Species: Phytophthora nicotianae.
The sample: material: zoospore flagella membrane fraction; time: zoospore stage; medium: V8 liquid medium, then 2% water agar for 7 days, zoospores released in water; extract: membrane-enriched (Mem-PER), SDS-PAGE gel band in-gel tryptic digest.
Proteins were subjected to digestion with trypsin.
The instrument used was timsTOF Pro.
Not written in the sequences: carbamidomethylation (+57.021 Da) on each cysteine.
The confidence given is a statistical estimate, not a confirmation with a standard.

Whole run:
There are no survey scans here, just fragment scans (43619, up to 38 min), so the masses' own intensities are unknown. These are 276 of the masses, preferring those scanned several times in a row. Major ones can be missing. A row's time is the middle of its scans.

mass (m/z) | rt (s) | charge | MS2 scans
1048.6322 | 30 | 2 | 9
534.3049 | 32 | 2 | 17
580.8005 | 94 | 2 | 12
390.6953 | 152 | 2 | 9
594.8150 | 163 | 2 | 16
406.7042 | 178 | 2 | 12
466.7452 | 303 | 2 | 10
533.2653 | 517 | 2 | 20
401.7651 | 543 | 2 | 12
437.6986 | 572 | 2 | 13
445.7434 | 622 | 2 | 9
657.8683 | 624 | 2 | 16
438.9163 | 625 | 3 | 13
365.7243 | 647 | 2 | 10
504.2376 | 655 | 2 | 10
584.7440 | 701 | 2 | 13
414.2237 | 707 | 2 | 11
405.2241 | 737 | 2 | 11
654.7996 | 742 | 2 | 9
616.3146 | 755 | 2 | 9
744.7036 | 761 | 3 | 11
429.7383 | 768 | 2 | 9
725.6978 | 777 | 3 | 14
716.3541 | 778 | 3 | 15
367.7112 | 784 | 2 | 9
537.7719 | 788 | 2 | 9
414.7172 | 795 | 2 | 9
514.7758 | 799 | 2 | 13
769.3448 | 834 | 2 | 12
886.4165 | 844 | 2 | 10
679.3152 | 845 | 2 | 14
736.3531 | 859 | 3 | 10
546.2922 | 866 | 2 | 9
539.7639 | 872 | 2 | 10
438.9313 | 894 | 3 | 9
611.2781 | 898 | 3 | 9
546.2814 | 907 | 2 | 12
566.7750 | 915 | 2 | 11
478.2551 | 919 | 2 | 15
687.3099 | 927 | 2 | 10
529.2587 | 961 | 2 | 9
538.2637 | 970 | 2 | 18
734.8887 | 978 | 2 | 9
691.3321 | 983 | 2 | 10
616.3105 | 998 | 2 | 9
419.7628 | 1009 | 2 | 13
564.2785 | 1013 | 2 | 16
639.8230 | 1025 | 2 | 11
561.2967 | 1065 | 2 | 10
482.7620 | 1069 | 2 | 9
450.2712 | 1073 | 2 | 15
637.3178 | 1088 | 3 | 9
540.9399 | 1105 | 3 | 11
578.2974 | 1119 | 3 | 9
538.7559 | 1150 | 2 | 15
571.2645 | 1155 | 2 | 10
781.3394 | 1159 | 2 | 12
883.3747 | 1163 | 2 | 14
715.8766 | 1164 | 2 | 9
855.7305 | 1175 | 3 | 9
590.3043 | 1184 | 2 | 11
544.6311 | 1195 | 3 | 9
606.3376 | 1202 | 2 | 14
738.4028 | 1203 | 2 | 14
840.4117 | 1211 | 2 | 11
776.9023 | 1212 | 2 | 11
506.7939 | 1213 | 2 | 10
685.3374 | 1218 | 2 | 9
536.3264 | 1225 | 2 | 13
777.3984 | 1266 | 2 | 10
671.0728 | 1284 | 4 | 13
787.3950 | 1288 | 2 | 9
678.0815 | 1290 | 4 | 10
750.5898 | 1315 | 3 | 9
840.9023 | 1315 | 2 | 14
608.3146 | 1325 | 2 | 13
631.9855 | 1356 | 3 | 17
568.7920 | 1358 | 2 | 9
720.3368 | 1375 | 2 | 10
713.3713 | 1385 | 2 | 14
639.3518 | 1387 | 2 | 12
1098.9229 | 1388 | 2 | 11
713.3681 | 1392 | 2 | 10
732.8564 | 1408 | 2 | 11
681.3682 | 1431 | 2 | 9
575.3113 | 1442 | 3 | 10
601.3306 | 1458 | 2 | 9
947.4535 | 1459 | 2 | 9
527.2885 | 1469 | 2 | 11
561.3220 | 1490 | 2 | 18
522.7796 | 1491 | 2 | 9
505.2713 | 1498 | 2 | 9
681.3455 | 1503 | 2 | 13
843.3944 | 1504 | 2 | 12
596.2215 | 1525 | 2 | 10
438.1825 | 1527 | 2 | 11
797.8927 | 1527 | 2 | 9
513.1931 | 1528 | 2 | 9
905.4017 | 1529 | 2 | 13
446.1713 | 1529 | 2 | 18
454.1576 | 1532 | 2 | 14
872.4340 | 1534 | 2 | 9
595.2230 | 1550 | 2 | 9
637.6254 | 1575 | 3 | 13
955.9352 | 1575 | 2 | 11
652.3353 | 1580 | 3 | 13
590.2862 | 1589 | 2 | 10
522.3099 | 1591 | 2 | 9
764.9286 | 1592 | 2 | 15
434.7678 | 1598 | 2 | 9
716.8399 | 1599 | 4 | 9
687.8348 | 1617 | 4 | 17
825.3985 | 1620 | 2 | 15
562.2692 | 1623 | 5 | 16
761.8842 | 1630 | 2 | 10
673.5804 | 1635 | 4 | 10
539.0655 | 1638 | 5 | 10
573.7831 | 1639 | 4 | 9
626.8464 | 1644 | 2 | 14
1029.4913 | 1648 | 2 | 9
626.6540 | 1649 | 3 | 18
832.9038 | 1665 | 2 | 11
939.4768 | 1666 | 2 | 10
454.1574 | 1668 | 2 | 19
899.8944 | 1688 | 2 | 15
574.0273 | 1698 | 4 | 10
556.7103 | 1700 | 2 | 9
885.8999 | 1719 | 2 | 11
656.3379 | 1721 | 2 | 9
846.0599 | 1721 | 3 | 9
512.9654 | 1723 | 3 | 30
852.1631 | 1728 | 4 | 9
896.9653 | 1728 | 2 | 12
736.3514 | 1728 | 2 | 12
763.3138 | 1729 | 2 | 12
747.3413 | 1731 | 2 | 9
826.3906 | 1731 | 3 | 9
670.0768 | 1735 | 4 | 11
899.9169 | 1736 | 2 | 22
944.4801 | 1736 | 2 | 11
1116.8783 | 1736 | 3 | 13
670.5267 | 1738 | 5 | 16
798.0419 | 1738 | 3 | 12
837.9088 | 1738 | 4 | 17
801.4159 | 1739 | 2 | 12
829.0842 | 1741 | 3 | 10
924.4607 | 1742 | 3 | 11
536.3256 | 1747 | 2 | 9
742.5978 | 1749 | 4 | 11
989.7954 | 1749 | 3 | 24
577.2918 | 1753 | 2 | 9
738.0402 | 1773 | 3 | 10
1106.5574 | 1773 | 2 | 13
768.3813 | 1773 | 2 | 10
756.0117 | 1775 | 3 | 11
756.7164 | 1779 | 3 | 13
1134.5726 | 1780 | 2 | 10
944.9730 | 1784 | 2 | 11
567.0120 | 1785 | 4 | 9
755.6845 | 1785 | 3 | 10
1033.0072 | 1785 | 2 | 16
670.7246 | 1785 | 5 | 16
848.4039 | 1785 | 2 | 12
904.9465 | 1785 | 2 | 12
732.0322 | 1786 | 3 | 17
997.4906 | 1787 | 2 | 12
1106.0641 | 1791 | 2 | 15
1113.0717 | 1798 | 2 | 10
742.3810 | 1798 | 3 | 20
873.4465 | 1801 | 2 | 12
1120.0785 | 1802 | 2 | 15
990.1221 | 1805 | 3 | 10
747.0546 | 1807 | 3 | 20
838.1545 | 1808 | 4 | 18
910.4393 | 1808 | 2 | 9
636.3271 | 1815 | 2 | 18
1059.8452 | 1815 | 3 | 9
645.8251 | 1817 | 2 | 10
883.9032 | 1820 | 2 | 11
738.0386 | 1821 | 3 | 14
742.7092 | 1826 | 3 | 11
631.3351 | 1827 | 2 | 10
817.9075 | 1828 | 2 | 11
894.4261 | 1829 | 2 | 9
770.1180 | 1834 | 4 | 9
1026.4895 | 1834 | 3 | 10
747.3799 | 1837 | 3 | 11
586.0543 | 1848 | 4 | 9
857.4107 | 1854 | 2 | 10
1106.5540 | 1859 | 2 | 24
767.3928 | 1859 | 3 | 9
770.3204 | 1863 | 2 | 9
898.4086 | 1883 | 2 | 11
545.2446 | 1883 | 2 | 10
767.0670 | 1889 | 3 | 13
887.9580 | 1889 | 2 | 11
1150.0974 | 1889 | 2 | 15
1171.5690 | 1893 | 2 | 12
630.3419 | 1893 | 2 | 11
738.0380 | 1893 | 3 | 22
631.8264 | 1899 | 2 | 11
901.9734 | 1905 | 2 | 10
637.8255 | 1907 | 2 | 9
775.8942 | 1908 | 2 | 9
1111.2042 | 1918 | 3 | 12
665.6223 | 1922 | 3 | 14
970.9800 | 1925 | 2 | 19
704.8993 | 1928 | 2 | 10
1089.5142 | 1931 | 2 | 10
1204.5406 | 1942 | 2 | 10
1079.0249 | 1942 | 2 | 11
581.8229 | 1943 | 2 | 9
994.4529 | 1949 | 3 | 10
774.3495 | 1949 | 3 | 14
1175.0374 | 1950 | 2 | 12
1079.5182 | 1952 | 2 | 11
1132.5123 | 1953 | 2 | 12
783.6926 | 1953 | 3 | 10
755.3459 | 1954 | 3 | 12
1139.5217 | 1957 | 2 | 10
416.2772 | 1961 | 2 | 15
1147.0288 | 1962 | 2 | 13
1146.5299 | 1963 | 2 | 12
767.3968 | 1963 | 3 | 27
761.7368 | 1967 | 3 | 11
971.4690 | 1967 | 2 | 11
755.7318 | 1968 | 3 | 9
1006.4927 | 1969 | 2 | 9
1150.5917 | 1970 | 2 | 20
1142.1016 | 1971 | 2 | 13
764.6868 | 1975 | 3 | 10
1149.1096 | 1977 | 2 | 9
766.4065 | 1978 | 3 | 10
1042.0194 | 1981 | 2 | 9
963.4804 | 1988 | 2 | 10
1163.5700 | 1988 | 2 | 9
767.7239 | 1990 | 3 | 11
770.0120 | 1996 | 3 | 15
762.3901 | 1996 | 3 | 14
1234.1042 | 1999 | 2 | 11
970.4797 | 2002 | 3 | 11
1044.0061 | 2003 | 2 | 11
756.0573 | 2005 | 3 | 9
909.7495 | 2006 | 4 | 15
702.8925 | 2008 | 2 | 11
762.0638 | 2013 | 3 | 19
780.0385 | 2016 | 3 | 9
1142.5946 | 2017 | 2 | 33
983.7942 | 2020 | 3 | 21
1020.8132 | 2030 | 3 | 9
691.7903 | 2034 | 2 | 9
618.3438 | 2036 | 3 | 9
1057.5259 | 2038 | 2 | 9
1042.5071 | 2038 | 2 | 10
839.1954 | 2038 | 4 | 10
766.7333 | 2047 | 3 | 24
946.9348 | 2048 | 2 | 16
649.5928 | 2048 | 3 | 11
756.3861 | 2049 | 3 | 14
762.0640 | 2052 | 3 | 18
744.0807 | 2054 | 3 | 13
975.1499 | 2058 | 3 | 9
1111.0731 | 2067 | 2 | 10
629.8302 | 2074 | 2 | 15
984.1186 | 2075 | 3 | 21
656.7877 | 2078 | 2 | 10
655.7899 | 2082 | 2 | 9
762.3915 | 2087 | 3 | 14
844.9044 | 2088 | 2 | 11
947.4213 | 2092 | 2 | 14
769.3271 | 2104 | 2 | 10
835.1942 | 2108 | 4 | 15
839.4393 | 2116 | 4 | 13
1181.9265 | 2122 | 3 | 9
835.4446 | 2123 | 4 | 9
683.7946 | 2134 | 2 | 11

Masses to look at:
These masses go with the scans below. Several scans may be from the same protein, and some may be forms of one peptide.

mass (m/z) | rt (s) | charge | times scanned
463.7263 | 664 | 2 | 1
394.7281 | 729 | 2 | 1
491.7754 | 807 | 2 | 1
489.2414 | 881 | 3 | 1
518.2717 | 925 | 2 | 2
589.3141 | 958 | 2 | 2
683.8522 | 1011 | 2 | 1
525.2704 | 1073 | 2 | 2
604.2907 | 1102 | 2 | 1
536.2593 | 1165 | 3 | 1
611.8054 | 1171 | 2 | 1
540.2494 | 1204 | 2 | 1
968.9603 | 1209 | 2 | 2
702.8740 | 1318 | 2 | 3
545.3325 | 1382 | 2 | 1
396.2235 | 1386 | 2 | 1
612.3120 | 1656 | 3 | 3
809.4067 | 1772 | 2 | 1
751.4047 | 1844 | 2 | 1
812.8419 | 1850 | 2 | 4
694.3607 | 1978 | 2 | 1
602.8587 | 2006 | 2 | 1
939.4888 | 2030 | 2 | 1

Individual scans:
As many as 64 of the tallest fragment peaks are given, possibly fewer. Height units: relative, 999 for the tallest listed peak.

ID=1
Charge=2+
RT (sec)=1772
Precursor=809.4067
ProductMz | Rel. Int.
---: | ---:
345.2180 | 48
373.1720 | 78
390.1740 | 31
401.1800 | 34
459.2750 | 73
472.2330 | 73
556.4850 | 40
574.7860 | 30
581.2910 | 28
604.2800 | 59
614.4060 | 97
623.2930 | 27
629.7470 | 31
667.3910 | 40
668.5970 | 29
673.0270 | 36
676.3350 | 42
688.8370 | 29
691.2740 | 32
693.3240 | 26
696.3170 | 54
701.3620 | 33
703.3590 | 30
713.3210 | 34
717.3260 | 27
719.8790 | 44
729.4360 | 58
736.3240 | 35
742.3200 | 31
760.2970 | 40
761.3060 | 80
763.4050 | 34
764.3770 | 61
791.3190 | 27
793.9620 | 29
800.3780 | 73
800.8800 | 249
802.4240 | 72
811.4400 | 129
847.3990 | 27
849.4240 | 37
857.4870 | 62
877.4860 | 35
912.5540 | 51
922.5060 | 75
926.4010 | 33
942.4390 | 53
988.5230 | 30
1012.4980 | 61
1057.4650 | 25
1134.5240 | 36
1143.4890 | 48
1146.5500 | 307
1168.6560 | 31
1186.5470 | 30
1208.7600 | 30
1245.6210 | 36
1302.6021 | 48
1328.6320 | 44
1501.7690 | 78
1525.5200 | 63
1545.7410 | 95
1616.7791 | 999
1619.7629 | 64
Top hit: DTGVVCEQDGVLGIR, probability 0.99
Protein: Acyl-coenzyme A dehydrogenase (AM587_10004168, A0A0W8B6R2)
Ion assignments:
| m/z | ion |
|---|---|
| 345.22 | y3+ |
| 373.17 | b4+ |
| 472.23 | b5+ |
| 614.41 | y6+ |
| 701.36 | y13++ |
| 729.44 | y7+ |
| 761.31 | b7+ |
| 800.38 | parent-H2O++ |
| 800.88 | parent-NH3++ |
| 857.49 | y8+ |
| 1146.55 | y10+ |
| 1245.62 | y11+ |

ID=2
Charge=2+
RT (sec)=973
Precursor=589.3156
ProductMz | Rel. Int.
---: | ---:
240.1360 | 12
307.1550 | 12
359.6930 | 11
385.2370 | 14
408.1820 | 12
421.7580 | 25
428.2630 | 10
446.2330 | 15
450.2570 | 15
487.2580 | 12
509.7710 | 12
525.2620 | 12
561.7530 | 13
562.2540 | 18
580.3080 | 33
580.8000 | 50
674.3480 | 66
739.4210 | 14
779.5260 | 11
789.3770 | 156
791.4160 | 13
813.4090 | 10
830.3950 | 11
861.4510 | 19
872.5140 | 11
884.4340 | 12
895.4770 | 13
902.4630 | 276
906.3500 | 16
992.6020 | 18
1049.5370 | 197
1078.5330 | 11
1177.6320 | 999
Top hit: KFIDEVEAAR, probability 0.99
Protein: Acyl-coenzyme A dehydrogenase (AM587_10004168, A0A0W8B6R2)
Ion assignments:
| m/z | ion |
|---|---|
| 446.23 | y4+ |
| 487.26 | b4-NH3+ |
| 525.26 | y9++ |
| 580.31 | parent-H2O++ |
| 580.80 | parent-NH3++ |
| 674.35 | y6+ |
| 789.38 | y7+ |
| 861.45 | b7+ |
| 884.43 | y8-H2O+ |
| 902.46 | y8+ |
| 1049.54 | y9+ |
| 1177.63 | parent+ |

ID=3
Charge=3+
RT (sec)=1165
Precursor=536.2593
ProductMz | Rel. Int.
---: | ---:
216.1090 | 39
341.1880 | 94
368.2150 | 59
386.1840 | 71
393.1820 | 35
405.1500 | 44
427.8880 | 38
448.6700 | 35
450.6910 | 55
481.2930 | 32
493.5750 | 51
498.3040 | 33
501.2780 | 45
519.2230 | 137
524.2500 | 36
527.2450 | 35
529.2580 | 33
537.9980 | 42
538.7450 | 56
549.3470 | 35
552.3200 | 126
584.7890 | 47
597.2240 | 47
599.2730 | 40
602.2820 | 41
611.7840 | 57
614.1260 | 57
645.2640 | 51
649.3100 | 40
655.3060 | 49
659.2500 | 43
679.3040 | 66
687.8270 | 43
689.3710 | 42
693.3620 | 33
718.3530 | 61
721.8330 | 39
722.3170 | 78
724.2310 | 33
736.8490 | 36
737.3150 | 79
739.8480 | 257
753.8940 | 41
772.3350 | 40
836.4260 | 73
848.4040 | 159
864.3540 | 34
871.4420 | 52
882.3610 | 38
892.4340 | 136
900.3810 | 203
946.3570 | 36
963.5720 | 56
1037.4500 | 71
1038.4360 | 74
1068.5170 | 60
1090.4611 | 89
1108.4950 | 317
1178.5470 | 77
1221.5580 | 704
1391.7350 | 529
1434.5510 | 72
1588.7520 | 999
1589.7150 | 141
Top hit: QSGLLAHYESQMDK, probability 0.90
Protein: Acyl-coenzyme A dehydrogenase (AM587_10004168, A0A0W8B6R2)
Ion assignments:
| m/z | ion |
|---|---|
| 393.18 | y3+ |
| 450.69 | y7++ |
| 519.22 | y8++ |
| 552.32 | b6-H2O+ |
| 602.28 | y10-H2O++ |
| 687.83 | y12-NH3++ |
| 689.37 | b7-H2O+ |
| 721.83 | b13-H2O++ |
| 722.32 | b13-NH3++ |
| 737.32 | y6+ |
| 739.85 | y13++ |
| 882.36 | y7-H2O+ |
| 900.38 | y7+ |
| 1037.45 | y8+ |
| 1068.52 | b10-H2O+ |
| 1090.46 | y9-H2O+ |
| 1221.56 | y10+ |

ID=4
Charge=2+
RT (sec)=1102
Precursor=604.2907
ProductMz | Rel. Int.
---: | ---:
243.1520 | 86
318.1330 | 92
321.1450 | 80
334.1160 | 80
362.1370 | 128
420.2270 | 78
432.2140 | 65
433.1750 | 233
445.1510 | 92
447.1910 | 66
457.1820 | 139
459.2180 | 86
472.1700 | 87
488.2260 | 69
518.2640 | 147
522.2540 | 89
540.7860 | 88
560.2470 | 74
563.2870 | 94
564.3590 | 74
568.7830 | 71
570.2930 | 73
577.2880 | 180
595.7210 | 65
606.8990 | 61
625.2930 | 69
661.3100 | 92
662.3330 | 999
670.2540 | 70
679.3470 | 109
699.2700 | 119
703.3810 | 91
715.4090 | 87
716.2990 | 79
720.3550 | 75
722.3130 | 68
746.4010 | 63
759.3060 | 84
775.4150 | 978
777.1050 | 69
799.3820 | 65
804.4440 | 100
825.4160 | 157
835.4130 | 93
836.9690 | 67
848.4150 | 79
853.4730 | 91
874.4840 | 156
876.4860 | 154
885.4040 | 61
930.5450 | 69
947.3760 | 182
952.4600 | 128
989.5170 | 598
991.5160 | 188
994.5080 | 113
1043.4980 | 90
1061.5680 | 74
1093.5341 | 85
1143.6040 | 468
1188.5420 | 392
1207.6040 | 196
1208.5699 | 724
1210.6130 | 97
Top hit: AM(+15.99)DVLGGAGICK, probability 0.90
Protein: Acyl-coenzyme A dehydrogenase (AM587_10004168, A0A0W8B6R2)
Ion assignments:
| m/z | ion |
|---|---|
| 362.14 | int. M(+15.99)DV |
| 420.23 | y3+ |
| 433.18 | b4+ |
| 568.78 | y11++ |
| 662.33 | y7+ |
| 775.42 | y8+ |
| 874.48 | y9+ |
| 989.52 | y10+ |

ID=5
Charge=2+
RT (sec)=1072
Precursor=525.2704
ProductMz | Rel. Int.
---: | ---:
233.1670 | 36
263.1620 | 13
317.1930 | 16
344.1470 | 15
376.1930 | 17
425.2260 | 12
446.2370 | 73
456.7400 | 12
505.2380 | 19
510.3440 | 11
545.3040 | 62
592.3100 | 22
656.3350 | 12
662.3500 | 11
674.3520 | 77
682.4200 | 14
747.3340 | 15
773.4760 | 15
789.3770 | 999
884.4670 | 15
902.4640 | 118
Against scan 2, this peptide measures about 128.09 Da lighter. The peaks in common include that scan's y4+, y6+, y7+ and y8+.
Top hit: FIDEVEAAR, probability 0.99
Protein: Acyl-coenzyme A dehydrogenase (AM587_10004168, A0A0W8B6R2)
Ion assignments:
| m/z | ion |
|---|---|
| 233.17 | a2+ |
| 317.19 | y3+ |
| 344.15 | int. DEV |
| 376.19 | b3+ |
| 446.24 | y4+ |
| 505.24 | b4+ |
| 545.30 | y5+ |
| 656.34 | y6-H2O+ |
| 674.35 | y6+ |
| 789.38 | y7+ |
| 884.47 | y8-H2O+ |
| 902.46 | y8+ |

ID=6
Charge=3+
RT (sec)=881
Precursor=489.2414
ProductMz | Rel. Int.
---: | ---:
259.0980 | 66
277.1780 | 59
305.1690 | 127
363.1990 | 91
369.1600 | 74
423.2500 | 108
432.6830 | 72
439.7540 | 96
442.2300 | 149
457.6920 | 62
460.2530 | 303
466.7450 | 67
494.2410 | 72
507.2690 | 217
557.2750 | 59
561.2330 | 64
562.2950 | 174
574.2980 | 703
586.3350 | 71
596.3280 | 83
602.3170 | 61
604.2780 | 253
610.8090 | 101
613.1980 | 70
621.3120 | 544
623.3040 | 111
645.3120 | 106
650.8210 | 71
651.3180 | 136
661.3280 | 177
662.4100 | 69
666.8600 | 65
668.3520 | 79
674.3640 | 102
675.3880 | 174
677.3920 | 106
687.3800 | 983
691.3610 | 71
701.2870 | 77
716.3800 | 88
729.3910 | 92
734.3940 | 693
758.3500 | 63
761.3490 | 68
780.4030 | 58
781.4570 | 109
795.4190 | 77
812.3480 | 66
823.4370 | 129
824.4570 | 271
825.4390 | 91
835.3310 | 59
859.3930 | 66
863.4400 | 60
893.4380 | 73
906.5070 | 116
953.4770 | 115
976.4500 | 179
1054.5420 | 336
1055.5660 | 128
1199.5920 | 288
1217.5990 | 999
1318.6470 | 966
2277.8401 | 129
Top hit: FTYTEHLNPSTR, probability 0.99
Protein: Ubiquitin-associated domain-containing protein 2 (AM587_10008953, A0A0W8CDK1)
Ion assignments:
| m/z | ion |
|---|---|
| 363.20 | y3+ |
| 460.25 | y4+ |
| 494.24 | int. EHLN |
| 557.28 | y5-NH3+ |
| 574.30 | y5+ |
| 650.82 | y11-H2O++ |
| 651.32 | y11-NH3++ |
| 687.38 | y6+ |
| 953.48 | y8+ |
| 1054.54 | y9+ |
| 1199.59 | y10-H2O+ |
| 1217.60 | y10+ |
| 1318.65 | y11+ |

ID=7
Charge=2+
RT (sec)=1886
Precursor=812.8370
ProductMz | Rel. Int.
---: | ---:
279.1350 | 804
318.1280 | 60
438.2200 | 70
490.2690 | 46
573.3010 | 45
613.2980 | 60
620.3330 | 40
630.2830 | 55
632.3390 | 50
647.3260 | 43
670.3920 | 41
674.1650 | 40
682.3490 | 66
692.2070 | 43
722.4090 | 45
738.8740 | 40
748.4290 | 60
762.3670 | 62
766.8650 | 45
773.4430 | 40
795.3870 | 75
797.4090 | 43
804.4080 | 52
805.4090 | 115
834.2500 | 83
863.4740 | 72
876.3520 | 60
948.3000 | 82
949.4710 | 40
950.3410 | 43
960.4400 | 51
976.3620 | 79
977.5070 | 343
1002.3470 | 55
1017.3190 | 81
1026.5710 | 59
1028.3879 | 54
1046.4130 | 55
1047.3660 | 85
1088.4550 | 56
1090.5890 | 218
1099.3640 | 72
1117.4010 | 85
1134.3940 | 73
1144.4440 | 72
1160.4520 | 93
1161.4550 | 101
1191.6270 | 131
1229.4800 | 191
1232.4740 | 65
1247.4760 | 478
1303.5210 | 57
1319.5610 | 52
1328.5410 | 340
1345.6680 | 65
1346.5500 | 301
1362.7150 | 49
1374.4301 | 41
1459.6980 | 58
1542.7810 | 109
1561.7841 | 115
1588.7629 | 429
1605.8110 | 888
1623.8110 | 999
Top hit: none found

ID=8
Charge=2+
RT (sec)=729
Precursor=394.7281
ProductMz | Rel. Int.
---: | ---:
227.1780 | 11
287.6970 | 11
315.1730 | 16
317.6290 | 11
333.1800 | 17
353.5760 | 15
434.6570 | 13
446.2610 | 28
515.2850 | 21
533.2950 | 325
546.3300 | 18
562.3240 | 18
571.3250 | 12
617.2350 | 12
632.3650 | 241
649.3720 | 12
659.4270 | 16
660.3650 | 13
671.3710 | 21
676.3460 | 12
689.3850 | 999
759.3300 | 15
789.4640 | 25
Top hit: VGVSLEGK, probability 0.99
Protein: Ubiquitin-associated domain-containing protein 2 (AM587_10008953, A0A0W8CDK1)
Ion assignments:
| m/z | ion |
|---|---|
| 333.18 | y3+ |
| 446.26 | y4+ |
| 515.29 | y5-H2O+ |
| 533.30 | y5+ |
| 632.37 | y6+ |
| 671.37 | y7-H2O+ |
| 689.39 | y7+ |

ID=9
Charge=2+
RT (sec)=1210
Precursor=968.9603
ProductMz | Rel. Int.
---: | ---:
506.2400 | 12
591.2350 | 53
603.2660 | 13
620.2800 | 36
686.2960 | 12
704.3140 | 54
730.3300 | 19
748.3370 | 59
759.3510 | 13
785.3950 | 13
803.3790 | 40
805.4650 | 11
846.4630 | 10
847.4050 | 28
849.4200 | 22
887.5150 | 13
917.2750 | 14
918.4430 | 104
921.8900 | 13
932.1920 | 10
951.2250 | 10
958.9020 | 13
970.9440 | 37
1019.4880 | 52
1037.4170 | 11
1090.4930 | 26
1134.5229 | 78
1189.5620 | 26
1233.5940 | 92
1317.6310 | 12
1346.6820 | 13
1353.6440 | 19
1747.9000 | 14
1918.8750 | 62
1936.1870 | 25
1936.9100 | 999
Top hit: TSSDAEIVDTAVQNCQAK, probability 0.99
Protein: Calcyphosin protein (AM587_10011389, A0A0W8CY45)
Ion assignments:
| m/z | ion |
|---|---|
| 506.24 | y4+ |
| 591.24 | b6+ |
| 603.27 | y5-NH3+ |
| 620.28 | y5+ |
| 686.30 | b7-H2O+ |
| 704.31 | b7+ |
| 748.34 | y6+ |
| 803.38 | b8+ |
| 847.41 | y7+ |
| 918.44 | y8+ |
| 1019.49 | y9+ |
| 1090.49 | b11+ |
| 1134.52 | y10+ |
| 1189.56 | b12+ |
| 1233.59 | y11+ |
| 1317.63 | b13+ |
| 1346.68 | y12+ |

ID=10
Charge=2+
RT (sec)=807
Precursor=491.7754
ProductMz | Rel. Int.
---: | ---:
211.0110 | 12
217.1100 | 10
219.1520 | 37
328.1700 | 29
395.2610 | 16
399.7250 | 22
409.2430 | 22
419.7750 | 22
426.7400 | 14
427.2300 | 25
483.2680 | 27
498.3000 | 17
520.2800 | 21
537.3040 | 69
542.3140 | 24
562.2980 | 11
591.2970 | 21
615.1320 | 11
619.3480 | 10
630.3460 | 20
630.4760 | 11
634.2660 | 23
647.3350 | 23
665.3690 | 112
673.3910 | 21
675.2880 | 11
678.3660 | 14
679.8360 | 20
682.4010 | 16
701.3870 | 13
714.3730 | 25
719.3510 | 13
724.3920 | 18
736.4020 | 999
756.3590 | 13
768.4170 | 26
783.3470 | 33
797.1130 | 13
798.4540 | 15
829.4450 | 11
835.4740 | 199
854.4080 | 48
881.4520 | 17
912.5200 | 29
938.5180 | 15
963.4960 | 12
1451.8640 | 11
Top hit: FVAQQVYK, probability 0.99
Protein: Acyl-coenzyme A dehydrogenase (AM587_10004168, A0A0W8B6R2)
Ion assignments:
| m/z | ion |
|---|---|
| 219.15 | a2+ |
| 409.24 | y3+ |
| 427.23 | int. VAQQ |
| 520.28 | y4-NH3+ |
| 537.30 | y4+ |
| 665.37 | y5+ |
| 736.40 | y6+ |
| 835.47 | y7+ |

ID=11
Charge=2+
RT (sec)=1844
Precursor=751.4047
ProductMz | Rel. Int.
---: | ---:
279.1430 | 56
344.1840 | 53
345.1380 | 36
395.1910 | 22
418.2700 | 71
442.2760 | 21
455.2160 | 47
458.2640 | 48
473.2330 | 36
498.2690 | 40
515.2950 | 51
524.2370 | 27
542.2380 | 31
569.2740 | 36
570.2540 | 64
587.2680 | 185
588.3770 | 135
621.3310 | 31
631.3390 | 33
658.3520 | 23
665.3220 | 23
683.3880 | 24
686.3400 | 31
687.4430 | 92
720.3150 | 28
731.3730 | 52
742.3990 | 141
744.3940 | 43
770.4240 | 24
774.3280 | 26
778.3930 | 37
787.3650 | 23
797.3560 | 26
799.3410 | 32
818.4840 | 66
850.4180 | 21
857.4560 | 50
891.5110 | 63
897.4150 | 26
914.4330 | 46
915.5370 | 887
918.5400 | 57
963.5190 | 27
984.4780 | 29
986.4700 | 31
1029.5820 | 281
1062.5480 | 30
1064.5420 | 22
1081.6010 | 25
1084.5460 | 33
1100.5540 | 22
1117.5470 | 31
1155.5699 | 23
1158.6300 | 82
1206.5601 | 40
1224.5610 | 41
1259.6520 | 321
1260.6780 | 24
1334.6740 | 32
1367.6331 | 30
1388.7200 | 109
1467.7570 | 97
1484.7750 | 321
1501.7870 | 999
Top hit: LETENPMVAVALSK, probability 0.99
Protein: Rho GTPase-activating protein gacA (AM587_10003757, A0A0W8D318)
Ion assignments:
| m/z | ion |
|---|---|
| 344.18 | b3+ |
| 418.27 | y4+ |
| 455.22 | b4-H2O+ |
| 458.26 | y9++ |
| 473.23 | b4+ |
| 515.30 | y10++ |
| 570.25 | b5-NH3+ |
| 587.27 | b5+ |
| 588.38 | y6+ |
| 621.33 | y12-H2O++ |
| 686.34 | y13-NH3++ |
| 687.44 | y7+ |
| 742.40 | parent-H2O++ |
| 797.36 | b7-H2O+ |
| 818.48 | y8+ |
| 897.42 | b8-NH3+ |
| 914.43 | b8+ |
| 915.54 | y9+ |
| 1029.58 | y10+ |
| 1084.55 | b10+ |
| 1155.57 | b11+ |
| 1158.63 | y11+ |
| 1259.65 | y12+ |
| 1388.72 | y13+ |

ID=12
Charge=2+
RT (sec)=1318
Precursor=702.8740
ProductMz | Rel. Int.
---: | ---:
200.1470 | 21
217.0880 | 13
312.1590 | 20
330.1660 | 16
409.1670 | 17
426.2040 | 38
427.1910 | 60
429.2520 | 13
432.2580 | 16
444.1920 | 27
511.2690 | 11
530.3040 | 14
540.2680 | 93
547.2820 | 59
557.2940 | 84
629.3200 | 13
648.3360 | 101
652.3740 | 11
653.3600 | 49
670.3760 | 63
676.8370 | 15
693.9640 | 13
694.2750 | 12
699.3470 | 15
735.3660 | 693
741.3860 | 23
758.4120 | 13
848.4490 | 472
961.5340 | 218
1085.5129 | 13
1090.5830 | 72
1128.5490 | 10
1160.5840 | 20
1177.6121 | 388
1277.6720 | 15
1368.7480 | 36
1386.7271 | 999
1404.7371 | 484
Top hit: QVSELISTDSAVR, probability 0.99
Protein: Acyl-coenzyme A dehydrogenase (AM587_10004168, A0A0W8B6R2)
Ion assignments:
| m/z | ion |
|---|---|
| 312.16 | int. SEL-H2O |
| 330.17 | int. SEL |
| 426.20 | b4-H2O+ |
| 432.26 | y4+ |
| 540.27 | b5-NH3+ |
| 547.28 | y5+ |
| 557.29 | b5+ |
| 648.34 | y6+ |
| 652.37 | b6-H2O+ |
| 653.36 | b6-NH3+ |
| 670.38 | b6+ |
| 735.37 | y7+ |
| 848.45 | y8+ |
| 961.53 | y9+ |
| 1090.58 | y10+ |
| 1160.58 | y11-NH3+ |
| 1177.61 | y11+ |
| 1404.74 | parent+ |

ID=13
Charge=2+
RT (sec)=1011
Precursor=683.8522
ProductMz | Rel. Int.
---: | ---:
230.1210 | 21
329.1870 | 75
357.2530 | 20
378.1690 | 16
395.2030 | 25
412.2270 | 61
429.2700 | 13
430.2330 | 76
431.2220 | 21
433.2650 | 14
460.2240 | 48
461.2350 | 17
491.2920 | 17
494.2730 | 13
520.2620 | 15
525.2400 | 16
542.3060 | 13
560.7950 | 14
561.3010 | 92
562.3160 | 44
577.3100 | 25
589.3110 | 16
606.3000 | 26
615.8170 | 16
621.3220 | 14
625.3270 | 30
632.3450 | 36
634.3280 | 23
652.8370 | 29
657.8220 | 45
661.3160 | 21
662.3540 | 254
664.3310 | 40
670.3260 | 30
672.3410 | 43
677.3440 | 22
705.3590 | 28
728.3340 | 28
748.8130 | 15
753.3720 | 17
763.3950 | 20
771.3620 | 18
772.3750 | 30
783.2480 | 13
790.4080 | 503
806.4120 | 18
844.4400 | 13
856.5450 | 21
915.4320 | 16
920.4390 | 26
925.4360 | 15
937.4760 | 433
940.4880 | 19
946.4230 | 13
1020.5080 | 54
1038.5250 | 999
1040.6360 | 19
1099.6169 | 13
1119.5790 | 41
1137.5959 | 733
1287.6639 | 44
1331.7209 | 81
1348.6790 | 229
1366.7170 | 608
Top hit: TQVTFQTESAVR, probability 0.99
Protein: Calcyphosin protein (AM587_10011389, A0A0W8CY45)
Ion assignments:
| m/z | ion |
|---|---|
| 329.19 | b3+ |
| 430.23 | b4+ |
| 561.30 | y5+ |
| 662.35 | y6+ |
| 705.36 | b6+ |
| 790.41 | y7+ |
| 806.41 | b7+ |
| 937.48 | y8+ |
| 1020.51 | y9-H2O+ |
| 1038.53 | y9+ |
| 1119.58 | y10-H2O+ |
| 1137.60 | y10+ |

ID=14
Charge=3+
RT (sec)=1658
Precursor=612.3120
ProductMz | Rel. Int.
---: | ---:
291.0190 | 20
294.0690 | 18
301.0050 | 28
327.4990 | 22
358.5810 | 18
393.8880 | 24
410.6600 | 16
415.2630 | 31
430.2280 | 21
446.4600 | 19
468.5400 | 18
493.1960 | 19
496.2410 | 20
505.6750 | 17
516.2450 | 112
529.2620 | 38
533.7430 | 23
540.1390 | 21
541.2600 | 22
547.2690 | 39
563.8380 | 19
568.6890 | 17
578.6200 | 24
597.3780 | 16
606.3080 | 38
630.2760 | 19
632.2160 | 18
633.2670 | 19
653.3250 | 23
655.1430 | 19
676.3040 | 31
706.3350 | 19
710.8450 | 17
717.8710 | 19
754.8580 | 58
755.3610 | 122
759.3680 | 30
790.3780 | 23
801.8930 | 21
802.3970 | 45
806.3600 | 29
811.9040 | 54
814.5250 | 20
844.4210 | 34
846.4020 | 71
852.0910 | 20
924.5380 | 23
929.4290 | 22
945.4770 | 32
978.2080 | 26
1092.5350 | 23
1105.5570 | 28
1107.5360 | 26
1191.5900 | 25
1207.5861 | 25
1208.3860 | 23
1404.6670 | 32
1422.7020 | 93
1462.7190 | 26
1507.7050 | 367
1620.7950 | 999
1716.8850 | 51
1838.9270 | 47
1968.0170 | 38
Top hit: TLLSDNVFVSKDPEDR, probability 0.99
Protein: Acyl-coenzyme A dehydrogenase (AM587_10004168, A0A0W8B6R2)
Ion assignments:
| m/z | ion |
|---|---|
| 415.26 | b4+ |
| 516.25 | y4+ |
| 606.31 | parent-H2O+++ |
| 653.33 | y11++ |
| 710.85 | y12++ |
| 759.37 | y6+ |
| 801.89 | y14-H2O++ |
| 802.40 | y14-NH3++ |
| 846.40 | y7+ |
| 945.48 | y8+ |
| 1092.54 | y9+ |
| 1191.59 | y10+ |
| 1507.71 | y13+ |
| 1620.80 | y14+ |
| 1716.89 | y15-NH3+ |

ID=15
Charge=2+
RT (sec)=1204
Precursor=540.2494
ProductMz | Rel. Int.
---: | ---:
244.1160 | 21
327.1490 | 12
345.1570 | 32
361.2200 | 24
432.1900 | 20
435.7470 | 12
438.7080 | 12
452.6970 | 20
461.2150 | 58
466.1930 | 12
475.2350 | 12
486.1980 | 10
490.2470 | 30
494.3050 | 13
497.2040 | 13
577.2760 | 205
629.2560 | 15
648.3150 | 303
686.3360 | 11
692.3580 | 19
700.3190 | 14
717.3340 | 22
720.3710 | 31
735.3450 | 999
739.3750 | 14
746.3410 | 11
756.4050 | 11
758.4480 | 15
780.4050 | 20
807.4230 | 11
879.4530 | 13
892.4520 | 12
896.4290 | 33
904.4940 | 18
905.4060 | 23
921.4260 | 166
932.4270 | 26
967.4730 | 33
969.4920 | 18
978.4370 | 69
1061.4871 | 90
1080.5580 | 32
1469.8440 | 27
Top hit: TGWSASEWR, probability 0.99
Protein: beta-glucosidase (AM587_10009924, A0A0W8C8I6)
Ion assignments:
| m/z | ion |
|---|---|
| 327.15 | b3-H2O+ |
| 345.16 | b3+ |
| 432.19 | b4+ |
| 461.22 | y7++ |
| 490.25 | y3+ |
| 577.28 | y4+ |
| 648.32 | y5+ |
| 717.33 | y6-H2O+ |
| 735.35 | y6+ |
| 921.43 | y7+ |

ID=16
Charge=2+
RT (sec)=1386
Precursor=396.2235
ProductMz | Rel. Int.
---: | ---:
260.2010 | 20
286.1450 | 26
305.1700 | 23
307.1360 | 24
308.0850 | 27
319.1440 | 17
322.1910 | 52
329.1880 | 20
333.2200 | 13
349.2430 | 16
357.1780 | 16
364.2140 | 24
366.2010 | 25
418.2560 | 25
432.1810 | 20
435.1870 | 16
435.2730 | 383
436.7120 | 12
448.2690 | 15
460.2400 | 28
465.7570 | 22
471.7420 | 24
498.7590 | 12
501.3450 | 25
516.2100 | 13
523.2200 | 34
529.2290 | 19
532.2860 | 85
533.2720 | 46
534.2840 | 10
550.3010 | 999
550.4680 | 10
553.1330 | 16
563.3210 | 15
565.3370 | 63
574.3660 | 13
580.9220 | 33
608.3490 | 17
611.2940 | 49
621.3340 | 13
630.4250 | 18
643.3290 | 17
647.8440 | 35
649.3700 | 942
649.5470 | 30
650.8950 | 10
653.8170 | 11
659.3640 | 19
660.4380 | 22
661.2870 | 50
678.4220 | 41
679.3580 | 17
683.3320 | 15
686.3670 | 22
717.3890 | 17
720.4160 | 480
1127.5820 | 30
Top hit: AAVDLFR, probability 0.99
Protein: Rho GTPase-activating protein gacA (AM587_10003757, A0A0W8D318)
Ion assignments:
| m/z | ion |
|---|---|
| 322.19 | y2+ |
| 357.18 | b4+ |
| 435.27 | y3+ |
| 532.29 | y4-H2O+ |
| 533.27 | y4-NH3+ |
| 550.30 | y4+ |
| 649.37 | y5+ |

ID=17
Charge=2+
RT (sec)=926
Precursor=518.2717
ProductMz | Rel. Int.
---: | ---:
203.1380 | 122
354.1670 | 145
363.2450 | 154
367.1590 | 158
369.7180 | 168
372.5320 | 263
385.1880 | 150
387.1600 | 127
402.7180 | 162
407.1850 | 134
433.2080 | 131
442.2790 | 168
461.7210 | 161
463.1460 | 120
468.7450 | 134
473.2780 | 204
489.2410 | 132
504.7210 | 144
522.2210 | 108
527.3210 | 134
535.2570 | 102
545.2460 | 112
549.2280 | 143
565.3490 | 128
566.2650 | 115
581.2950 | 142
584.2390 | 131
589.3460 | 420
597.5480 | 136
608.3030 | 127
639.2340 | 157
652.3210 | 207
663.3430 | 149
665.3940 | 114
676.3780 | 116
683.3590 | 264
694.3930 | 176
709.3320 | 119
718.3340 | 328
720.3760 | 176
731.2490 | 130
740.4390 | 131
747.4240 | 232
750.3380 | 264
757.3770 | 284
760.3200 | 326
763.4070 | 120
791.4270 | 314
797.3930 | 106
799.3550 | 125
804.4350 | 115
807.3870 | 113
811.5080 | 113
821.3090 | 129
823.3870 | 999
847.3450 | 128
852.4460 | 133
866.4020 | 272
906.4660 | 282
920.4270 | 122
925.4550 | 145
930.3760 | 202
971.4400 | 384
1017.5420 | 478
Top hit: not identified

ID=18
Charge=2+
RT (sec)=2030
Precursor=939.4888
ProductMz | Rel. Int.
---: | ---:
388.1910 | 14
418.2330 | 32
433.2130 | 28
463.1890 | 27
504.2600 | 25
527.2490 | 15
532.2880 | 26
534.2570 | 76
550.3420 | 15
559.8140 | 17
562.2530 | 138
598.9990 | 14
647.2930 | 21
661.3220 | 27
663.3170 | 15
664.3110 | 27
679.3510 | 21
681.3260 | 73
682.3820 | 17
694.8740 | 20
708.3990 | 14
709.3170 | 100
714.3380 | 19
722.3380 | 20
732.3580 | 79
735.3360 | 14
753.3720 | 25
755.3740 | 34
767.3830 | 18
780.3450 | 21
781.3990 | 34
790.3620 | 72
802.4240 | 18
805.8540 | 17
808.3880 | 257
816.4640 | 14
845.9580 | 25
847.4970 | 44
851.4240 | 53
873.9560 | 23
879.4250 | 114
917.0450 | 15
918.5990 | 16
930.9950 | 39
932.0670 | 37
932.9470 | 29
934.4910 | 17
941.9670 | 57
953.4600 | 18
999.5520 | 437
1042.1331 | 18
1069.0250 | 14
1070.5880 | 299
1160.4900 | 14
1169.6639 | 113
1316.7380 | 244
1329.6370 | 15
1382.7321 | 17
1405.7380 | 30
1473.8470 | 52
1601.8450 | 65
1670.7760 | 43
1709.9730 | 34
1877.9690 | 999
Top hit: FEEGVFVAPNASVIGDVK, probability 0.90
Protein: Ubiquitin-associated domain-containing protein 2 (AM587_10008953, A0A0W8CDK1)
Ion assignments:
| m/z | ion |
|---|---|
| 418.23 | y4+ |
| 433.21 | int. EGVF |
| 463.19 | b4+ |
| 534.26 | a5+ |
| 562.25 | b5+ |
| 681.33 | a6+ |
| 708.40 | y14++ |
| 709.32 | b6+ |
| 790.36 | b7-H2O+ |
| 808.39 | b7+ |
| 879.43 | b8+ |
| 999.55 | y10+ |
| 1070.59 | y11+ |
| 1169.66 | y12+ |
| 1316.74 | y13+ |
| 1329.64 | b13-H2O+ |
| 1601.85 | y16+ |
| 1877.97 | parent+ |

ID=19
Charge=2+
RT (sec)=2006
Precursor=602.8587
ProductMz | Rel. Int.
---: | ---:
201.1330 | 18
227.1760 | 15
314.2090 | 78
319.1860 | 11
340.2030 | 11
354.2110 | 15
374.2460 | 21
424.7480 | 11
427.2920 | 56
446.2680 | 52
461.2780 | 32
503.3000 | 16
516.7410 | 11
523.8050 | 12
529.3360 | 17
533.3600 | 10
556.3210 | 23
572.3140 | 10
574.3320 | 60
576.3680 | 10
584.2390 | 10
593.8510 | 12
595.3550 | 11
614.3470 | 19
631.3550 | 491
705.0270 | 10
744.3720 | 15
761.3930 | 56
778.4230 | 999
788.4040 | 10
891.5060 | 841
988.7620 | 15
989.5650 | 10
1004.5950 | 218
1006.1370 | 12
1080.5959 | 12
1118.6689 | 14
Top hit: SLIIFGQGLTR, probability 0.99
Protein: Acyl-coenzyme A dehydrogenase (AM587_10004168, A0A0W8B6R2)
Ion assignments:
| m/z | ion |
|---|---|
| 227.18 | int. LI |
| 314.21 | b3+ |
| 374.25 | int. IIF |
| 427.29 | b4+ |
| 446.27 | y4+ |
| 556.32 | y5-H2O+ |
| 574.33 | y5+ |
| 593.85 | parent-H2O++ |
| 631.36 | y6+ |
| 761.39 | y7-NH3+ |
| 778.42 | y7+ |
| 891.51 | y8+ |
| 1004.60 | y9+ |

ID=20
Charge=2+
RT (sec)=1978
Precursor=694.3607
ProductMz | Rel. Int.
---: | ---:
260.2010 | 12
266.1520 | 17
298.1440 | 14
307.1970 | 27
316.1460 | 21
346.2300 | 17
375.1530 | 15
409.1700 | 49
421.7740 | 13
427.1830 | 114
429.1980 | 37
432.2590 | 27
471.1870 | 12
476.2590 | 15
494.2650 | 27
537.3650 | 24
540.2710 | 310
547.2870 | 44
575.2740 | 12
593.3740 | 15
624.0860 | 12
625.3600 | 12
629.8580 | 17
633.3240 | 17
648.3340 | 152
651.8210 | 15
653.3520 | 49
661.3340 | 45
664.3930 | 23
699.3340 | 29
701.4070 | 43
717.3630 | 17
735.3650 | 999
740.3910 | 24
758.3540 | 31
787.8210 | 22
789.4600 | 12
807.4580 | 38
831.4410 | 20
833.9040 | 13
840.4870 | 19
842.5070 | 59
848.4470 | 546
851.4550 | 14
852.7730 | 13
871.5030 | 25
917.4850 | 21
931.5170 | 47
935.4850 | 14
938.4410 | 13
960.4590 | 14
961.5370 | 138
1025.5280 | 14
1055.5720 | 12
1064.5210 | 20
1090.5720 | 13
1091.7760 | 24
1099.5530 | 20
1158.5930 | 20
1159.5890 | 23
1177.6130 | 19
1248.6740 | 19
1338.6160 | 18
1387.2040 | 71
Compared with scan 12, this peptide measures about 17.03 Da lighter. Recurring here: scan 12's y4+, y5+, y6+, y7+, y8+, y9+, y10+ and y11+. Moved by the same mass: scan 12's b5+ to 540.27, b6+ to 653.35.
Top hit: (-17.03)-QVSELISTDSAVR, probability 0.99
Protein: Acyl-coenzyme A dehydrogenase (AM587_10004168, A0A0W8B6R2)
Ion assignments:
| m/z | ion |
|---|---|
| 298.14 | b3+ |
| 375.15 | int. TDSA |
| 409.17 | b4-H2O+ |
| 427.18 | b4+ |
| 432.26 | y4+ |
| 540.27 | b5+ |
| 547.29 | y5+ |
| 625.36 | a6+ |
| 648.33 | y6+ |
| 653.35 | b6+ |
| 717.36 | y7-H2O+ |
| 735.37 | y7+ |
| 740.39 | b7+ |
| 831.44 | y8-NH3+ |
| 848.45 | y8+ |
| 938.44 | b9-H2O+ |
| 961.54 | y9+ |
| 1090.57 | y10+ |
| 1159.59 | y11-H2O+ |
| 1177.61 | y11+ |

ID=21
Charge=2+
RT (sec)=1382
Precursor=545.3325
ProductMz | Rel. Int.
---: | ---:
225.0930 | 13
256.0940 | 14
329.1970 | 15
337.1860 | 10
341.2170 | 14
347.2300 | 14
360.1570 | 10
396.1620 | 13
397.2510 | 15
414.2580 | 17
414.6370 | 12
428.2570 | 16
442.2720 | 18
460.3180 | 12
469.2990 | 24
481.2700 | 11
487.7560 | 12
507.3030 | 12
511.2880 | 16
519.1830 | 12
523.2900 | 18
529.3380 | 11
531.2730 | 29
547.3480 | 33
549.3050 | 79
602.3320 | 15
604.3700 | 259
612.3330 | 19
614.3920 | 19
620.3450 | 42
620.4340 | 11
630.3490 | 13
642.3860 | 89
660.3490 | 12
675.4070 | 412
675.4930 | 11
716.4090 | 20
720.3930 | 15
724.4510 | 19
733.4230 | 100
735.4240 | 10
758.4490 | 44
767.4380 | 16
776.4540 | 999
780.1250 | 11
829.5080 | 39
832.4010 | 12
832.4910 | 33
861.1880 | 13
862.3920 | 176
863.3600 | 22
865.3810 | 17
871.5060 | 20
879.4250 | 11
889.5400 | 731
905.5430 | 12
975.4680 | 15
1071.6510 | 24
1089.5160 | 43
Top hit: SIITAGSIVTK, probability 0.99
Protein: Ubiquitin-associated domain-containing protein 2 (AM587_10008953, A0A0W8CDK1)
Ion assignments:
| m/z | ion |
|---|---|
| 347.23 | y3+ |
| 397.25 | b4-H2O+ |
| 460.32 | y4+ |
| 529.34 | y5-H2O+ |
| 547.35 | y5+ |
| 604.37 | y6+ |
| 612.33 | b7-H2O+ |
| 630.35 | b7+ |
| 675.41 | y7+ |
| 758.45 | y8-H2O+ |
| 776.45 | y8+ |
| 889.54 | y9+ |

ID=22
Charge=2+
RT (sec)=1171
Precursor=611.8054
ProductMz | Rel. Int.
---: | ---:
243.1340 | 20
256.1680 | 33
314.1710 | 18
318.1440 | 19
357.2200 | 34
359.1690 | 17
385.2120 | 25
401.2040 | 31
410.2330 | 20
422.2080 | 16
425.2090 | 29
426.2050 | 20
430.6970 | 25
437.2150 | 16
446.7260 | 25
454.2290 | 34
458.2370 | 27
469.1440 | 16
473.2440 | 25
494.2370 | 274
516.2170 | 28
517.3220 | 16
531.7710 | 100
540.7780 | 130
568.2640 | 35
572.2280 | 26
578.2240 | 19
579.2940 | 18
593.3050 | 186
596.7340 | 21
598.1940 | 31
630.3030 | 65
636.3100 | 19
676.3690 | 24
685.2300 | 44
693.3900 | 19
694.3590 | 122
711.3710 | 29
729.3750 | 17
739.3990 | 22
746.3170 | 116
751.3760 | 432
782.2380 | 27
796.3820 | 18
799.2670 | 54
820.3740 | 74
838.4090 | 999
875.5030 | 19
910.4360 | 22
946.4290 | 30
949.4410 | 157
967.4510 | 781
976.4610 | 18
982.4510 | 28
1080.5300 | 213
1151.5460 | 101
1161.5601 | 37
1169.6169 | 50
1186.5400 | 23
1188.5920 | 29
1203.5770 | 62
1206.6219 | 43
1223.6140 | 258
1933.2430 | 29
Top hit: AALESGTVGFDR, probability 0.99
Protein: Acyl-coenzyme A dehydrogenase (AM587_10004168, A0A0W8B6R2)
Ion assignments:
| m/z | ion |
|---|---|
| 243.13 | int. LE |
| 256.17 | b3+ |
| 314.17 | int. ALE |
| 385.21 | b4+ |
| 401.20 | int. ALES |
| 437.22 | y3+ |
| 454.23 | b5-H2O+ |
| 494.24 | y4+ |
| 531.77 | y10-H2O++ |
| 540.78 | y10++ |
| 593.31 | y5+ |
| 630.30 | b7+ |
| 694.36 | y6+ |
| 711.37 | b8-H2O+ |
| 729.38 | b8+ |
| 751.38 | y7+ |
| 838.41 | y8+ |
| 949.44 | y9-H2O+ |
| 967.45 | y9+ |
| 1080.53 | y10+ |

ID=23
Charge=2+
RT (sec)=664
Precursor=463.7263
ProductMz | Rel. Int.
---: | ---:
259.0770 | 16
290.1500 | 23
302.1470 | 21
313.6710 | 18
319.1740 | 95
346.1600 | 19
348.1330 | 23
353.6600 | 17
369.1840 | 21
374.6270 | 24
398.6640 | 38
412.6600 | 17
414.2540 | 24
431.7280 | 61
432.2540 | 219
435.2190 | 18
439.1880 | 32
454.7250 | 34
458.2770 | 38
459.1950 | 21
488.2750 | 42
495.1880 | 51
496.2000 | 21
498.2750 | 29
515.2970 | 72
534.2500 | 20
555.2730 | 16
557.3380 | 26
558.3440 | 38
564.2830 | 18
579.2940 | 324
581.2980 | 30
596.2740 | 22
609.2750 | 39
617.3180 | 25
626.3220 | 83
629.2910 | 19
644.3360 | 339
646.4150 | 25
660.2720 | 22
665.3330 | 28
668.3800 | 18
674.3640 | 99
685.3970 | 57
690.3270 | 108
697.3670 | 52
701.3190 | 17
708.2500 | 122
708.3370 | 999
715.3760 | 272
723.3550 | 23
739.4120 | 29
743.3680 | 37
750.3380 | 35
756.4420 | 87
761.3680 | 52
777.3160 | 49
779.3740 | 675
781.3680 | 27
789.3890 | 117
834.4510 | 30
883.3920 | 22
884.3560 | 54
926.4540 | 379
Top hit: FAEM(+15.99)ISGR, probability 0.99
Protein: Acyl-coenzyme A dehydrogenase (AM587_10004168, A0A0W8B6R2)
Ion assignments:
| m/z | ion |
|---|---|
| 290.15 | y5++ |
| 302.15 | y3-NH3+ |
| 319.17 | y3+ |
| 346.16 | y6-NH3++ |
| 431.73 | parent-CH4SO++ |
| 432.25 | y4+ |
| 454.73 | parent-H2O++ |
| 495.19 | b4+ |
| 515.30 | y5-CH4SO+ |
| 579.29 | y5+ |
| 644.34 | y6-CH4SO+ |
| 690.33 | y6-H2O+ |
| 708.34 | y6+ |
| 715.38 | y7-CH4SO+ |
| 761.37 | y7-H2O+ |
| 779.37 | y7+ |

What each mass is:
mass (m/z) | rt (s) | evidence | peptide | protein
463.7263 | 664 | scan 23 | FAEM(+15.99)ISGR | Acyl-coenzyme A dehydrogenase (A0A0W8B6R2)
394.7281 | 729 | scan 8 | VGVSLEGK | Ubiquitin-associated domain-containing protein 2 (A0A0W8CDK1)
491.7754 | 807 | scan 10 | FVAQQVYK | Acyl-coenzyme A dehydrogenase (A0A0W8B6R2)
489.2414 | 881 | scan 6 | FTYTEHLNPSTR | Ubiquitin-associated domain-containing protein 2 (A0A0W8CDK1)
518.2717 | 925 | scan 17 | unlabelled | -
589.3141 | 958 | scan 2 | KFIDEVEAAR | Acyl-coenzyme A dehydrogenase (A0A0W8B6R2)
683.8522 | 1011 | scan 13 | TQVTFQTESAVR | Calcyphosin protein (A0A0W8CY45)
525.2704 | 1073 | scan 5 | FIDEVEAAR | Acyl-coenzyme A dehydrogenase (A0A0W8B6R2)
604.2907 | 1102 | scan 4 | AM(+15.99)DVLGGAGICK | Acyl-coenzyme A dehydrogenase (A0A0W8B6R2)
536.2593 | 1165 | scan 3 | QSGLLAHYESQMDK | Acyl-coenzyme A dehydrogenase (A0A0W8B6R2)
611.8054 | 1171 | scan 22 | AALESGTVGFDR | Acyl-coenzyme A dehydrogenase (A0A0W8B6R2)
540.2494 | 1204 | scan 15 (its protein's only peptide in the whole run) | TGWSASEWR | beta-glucosidase (A0A0W8C8I6) (rests on one peptide)
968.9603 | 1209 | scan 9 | TSSDAEIVDTAVQNCQAK | Calcyphosin protein (A0A0W8CY45)
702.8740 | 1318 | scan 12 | QVSELISTDSAVR | Acyl-coenzyme A dehydrogenase (A0A0W8B6R2)
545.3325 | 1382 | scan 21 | SIITAGSIVTK | Ubiquitin-associated domain-containing protein 2 (A0A0W8CDK1)
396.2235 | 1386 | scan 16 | AAVDLFR | Rho GTPase-activating protein gacA (A0A0W8D318)
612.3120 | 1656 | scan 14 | TLLSDNVFVSKDPEDR | Acyl-coenzyme A dehydrogenase (A0A0W8B6R2)
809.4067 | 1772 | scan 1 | DTGVVCEQDGVLGIR | Acyl-coenzyme A dehydrogenase (A0A0W8B6R2)
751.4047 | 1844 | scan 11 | LETENPMVAVALSK | Rho GTPase-activating protein gacA (A0A0W8D318)
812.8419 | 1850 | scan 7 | unlabelled | -
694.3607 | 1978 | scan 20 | (-17.03)-QVSELISTDSAVR | Acyl-coenzyme A dehydrogenase (A0A0W8B6R2)
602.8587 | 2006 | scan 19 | SLIIFGQGLTR | Acyl-coenzyme A dehydrogenase (A0A0W8B6R2)
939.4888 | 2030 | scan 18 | FEEGVFVAPNASVIGDVK | Ubiquitin-associated domain-containing protein 2 (A0A0W8CDK1)

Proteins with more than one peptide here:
- Scans 1, 2, 3, 4, 5, 10, 12, 14, 19, 20, 22 and 23: 11 peptides of Acyl-coenzyme A dehydrogenase (AM587_10004168, A0A0W8B6R2). These scans cover residues 39-46, 61-72, 224-238, 432-443, 471-481, 533-546, 567-574, 657-685 and 719-728 of its 764 residues.
- Scans 6, 8, 18 and 21: 4 peptides of Ubiquitin-associated domain-containing protein 2 (AM587_10008953, A0A0W8CDK1). These scans cover residues 20-39, 50-67 and 153-163 of its 251 residues.
- Scans 9 and 13: 2 peptides of Calcyphosin protein (AM587_10011389, A0A0W8CY45). These scans cover residues 78-89 and 95-112 of its 537 residues.
- Scans 11 and 16: 2 peptides of Rho GTPase-activating protein gacA (AM587_10003757, A0A0W8D318). These scans cover residues 297-317 of its 340 residues.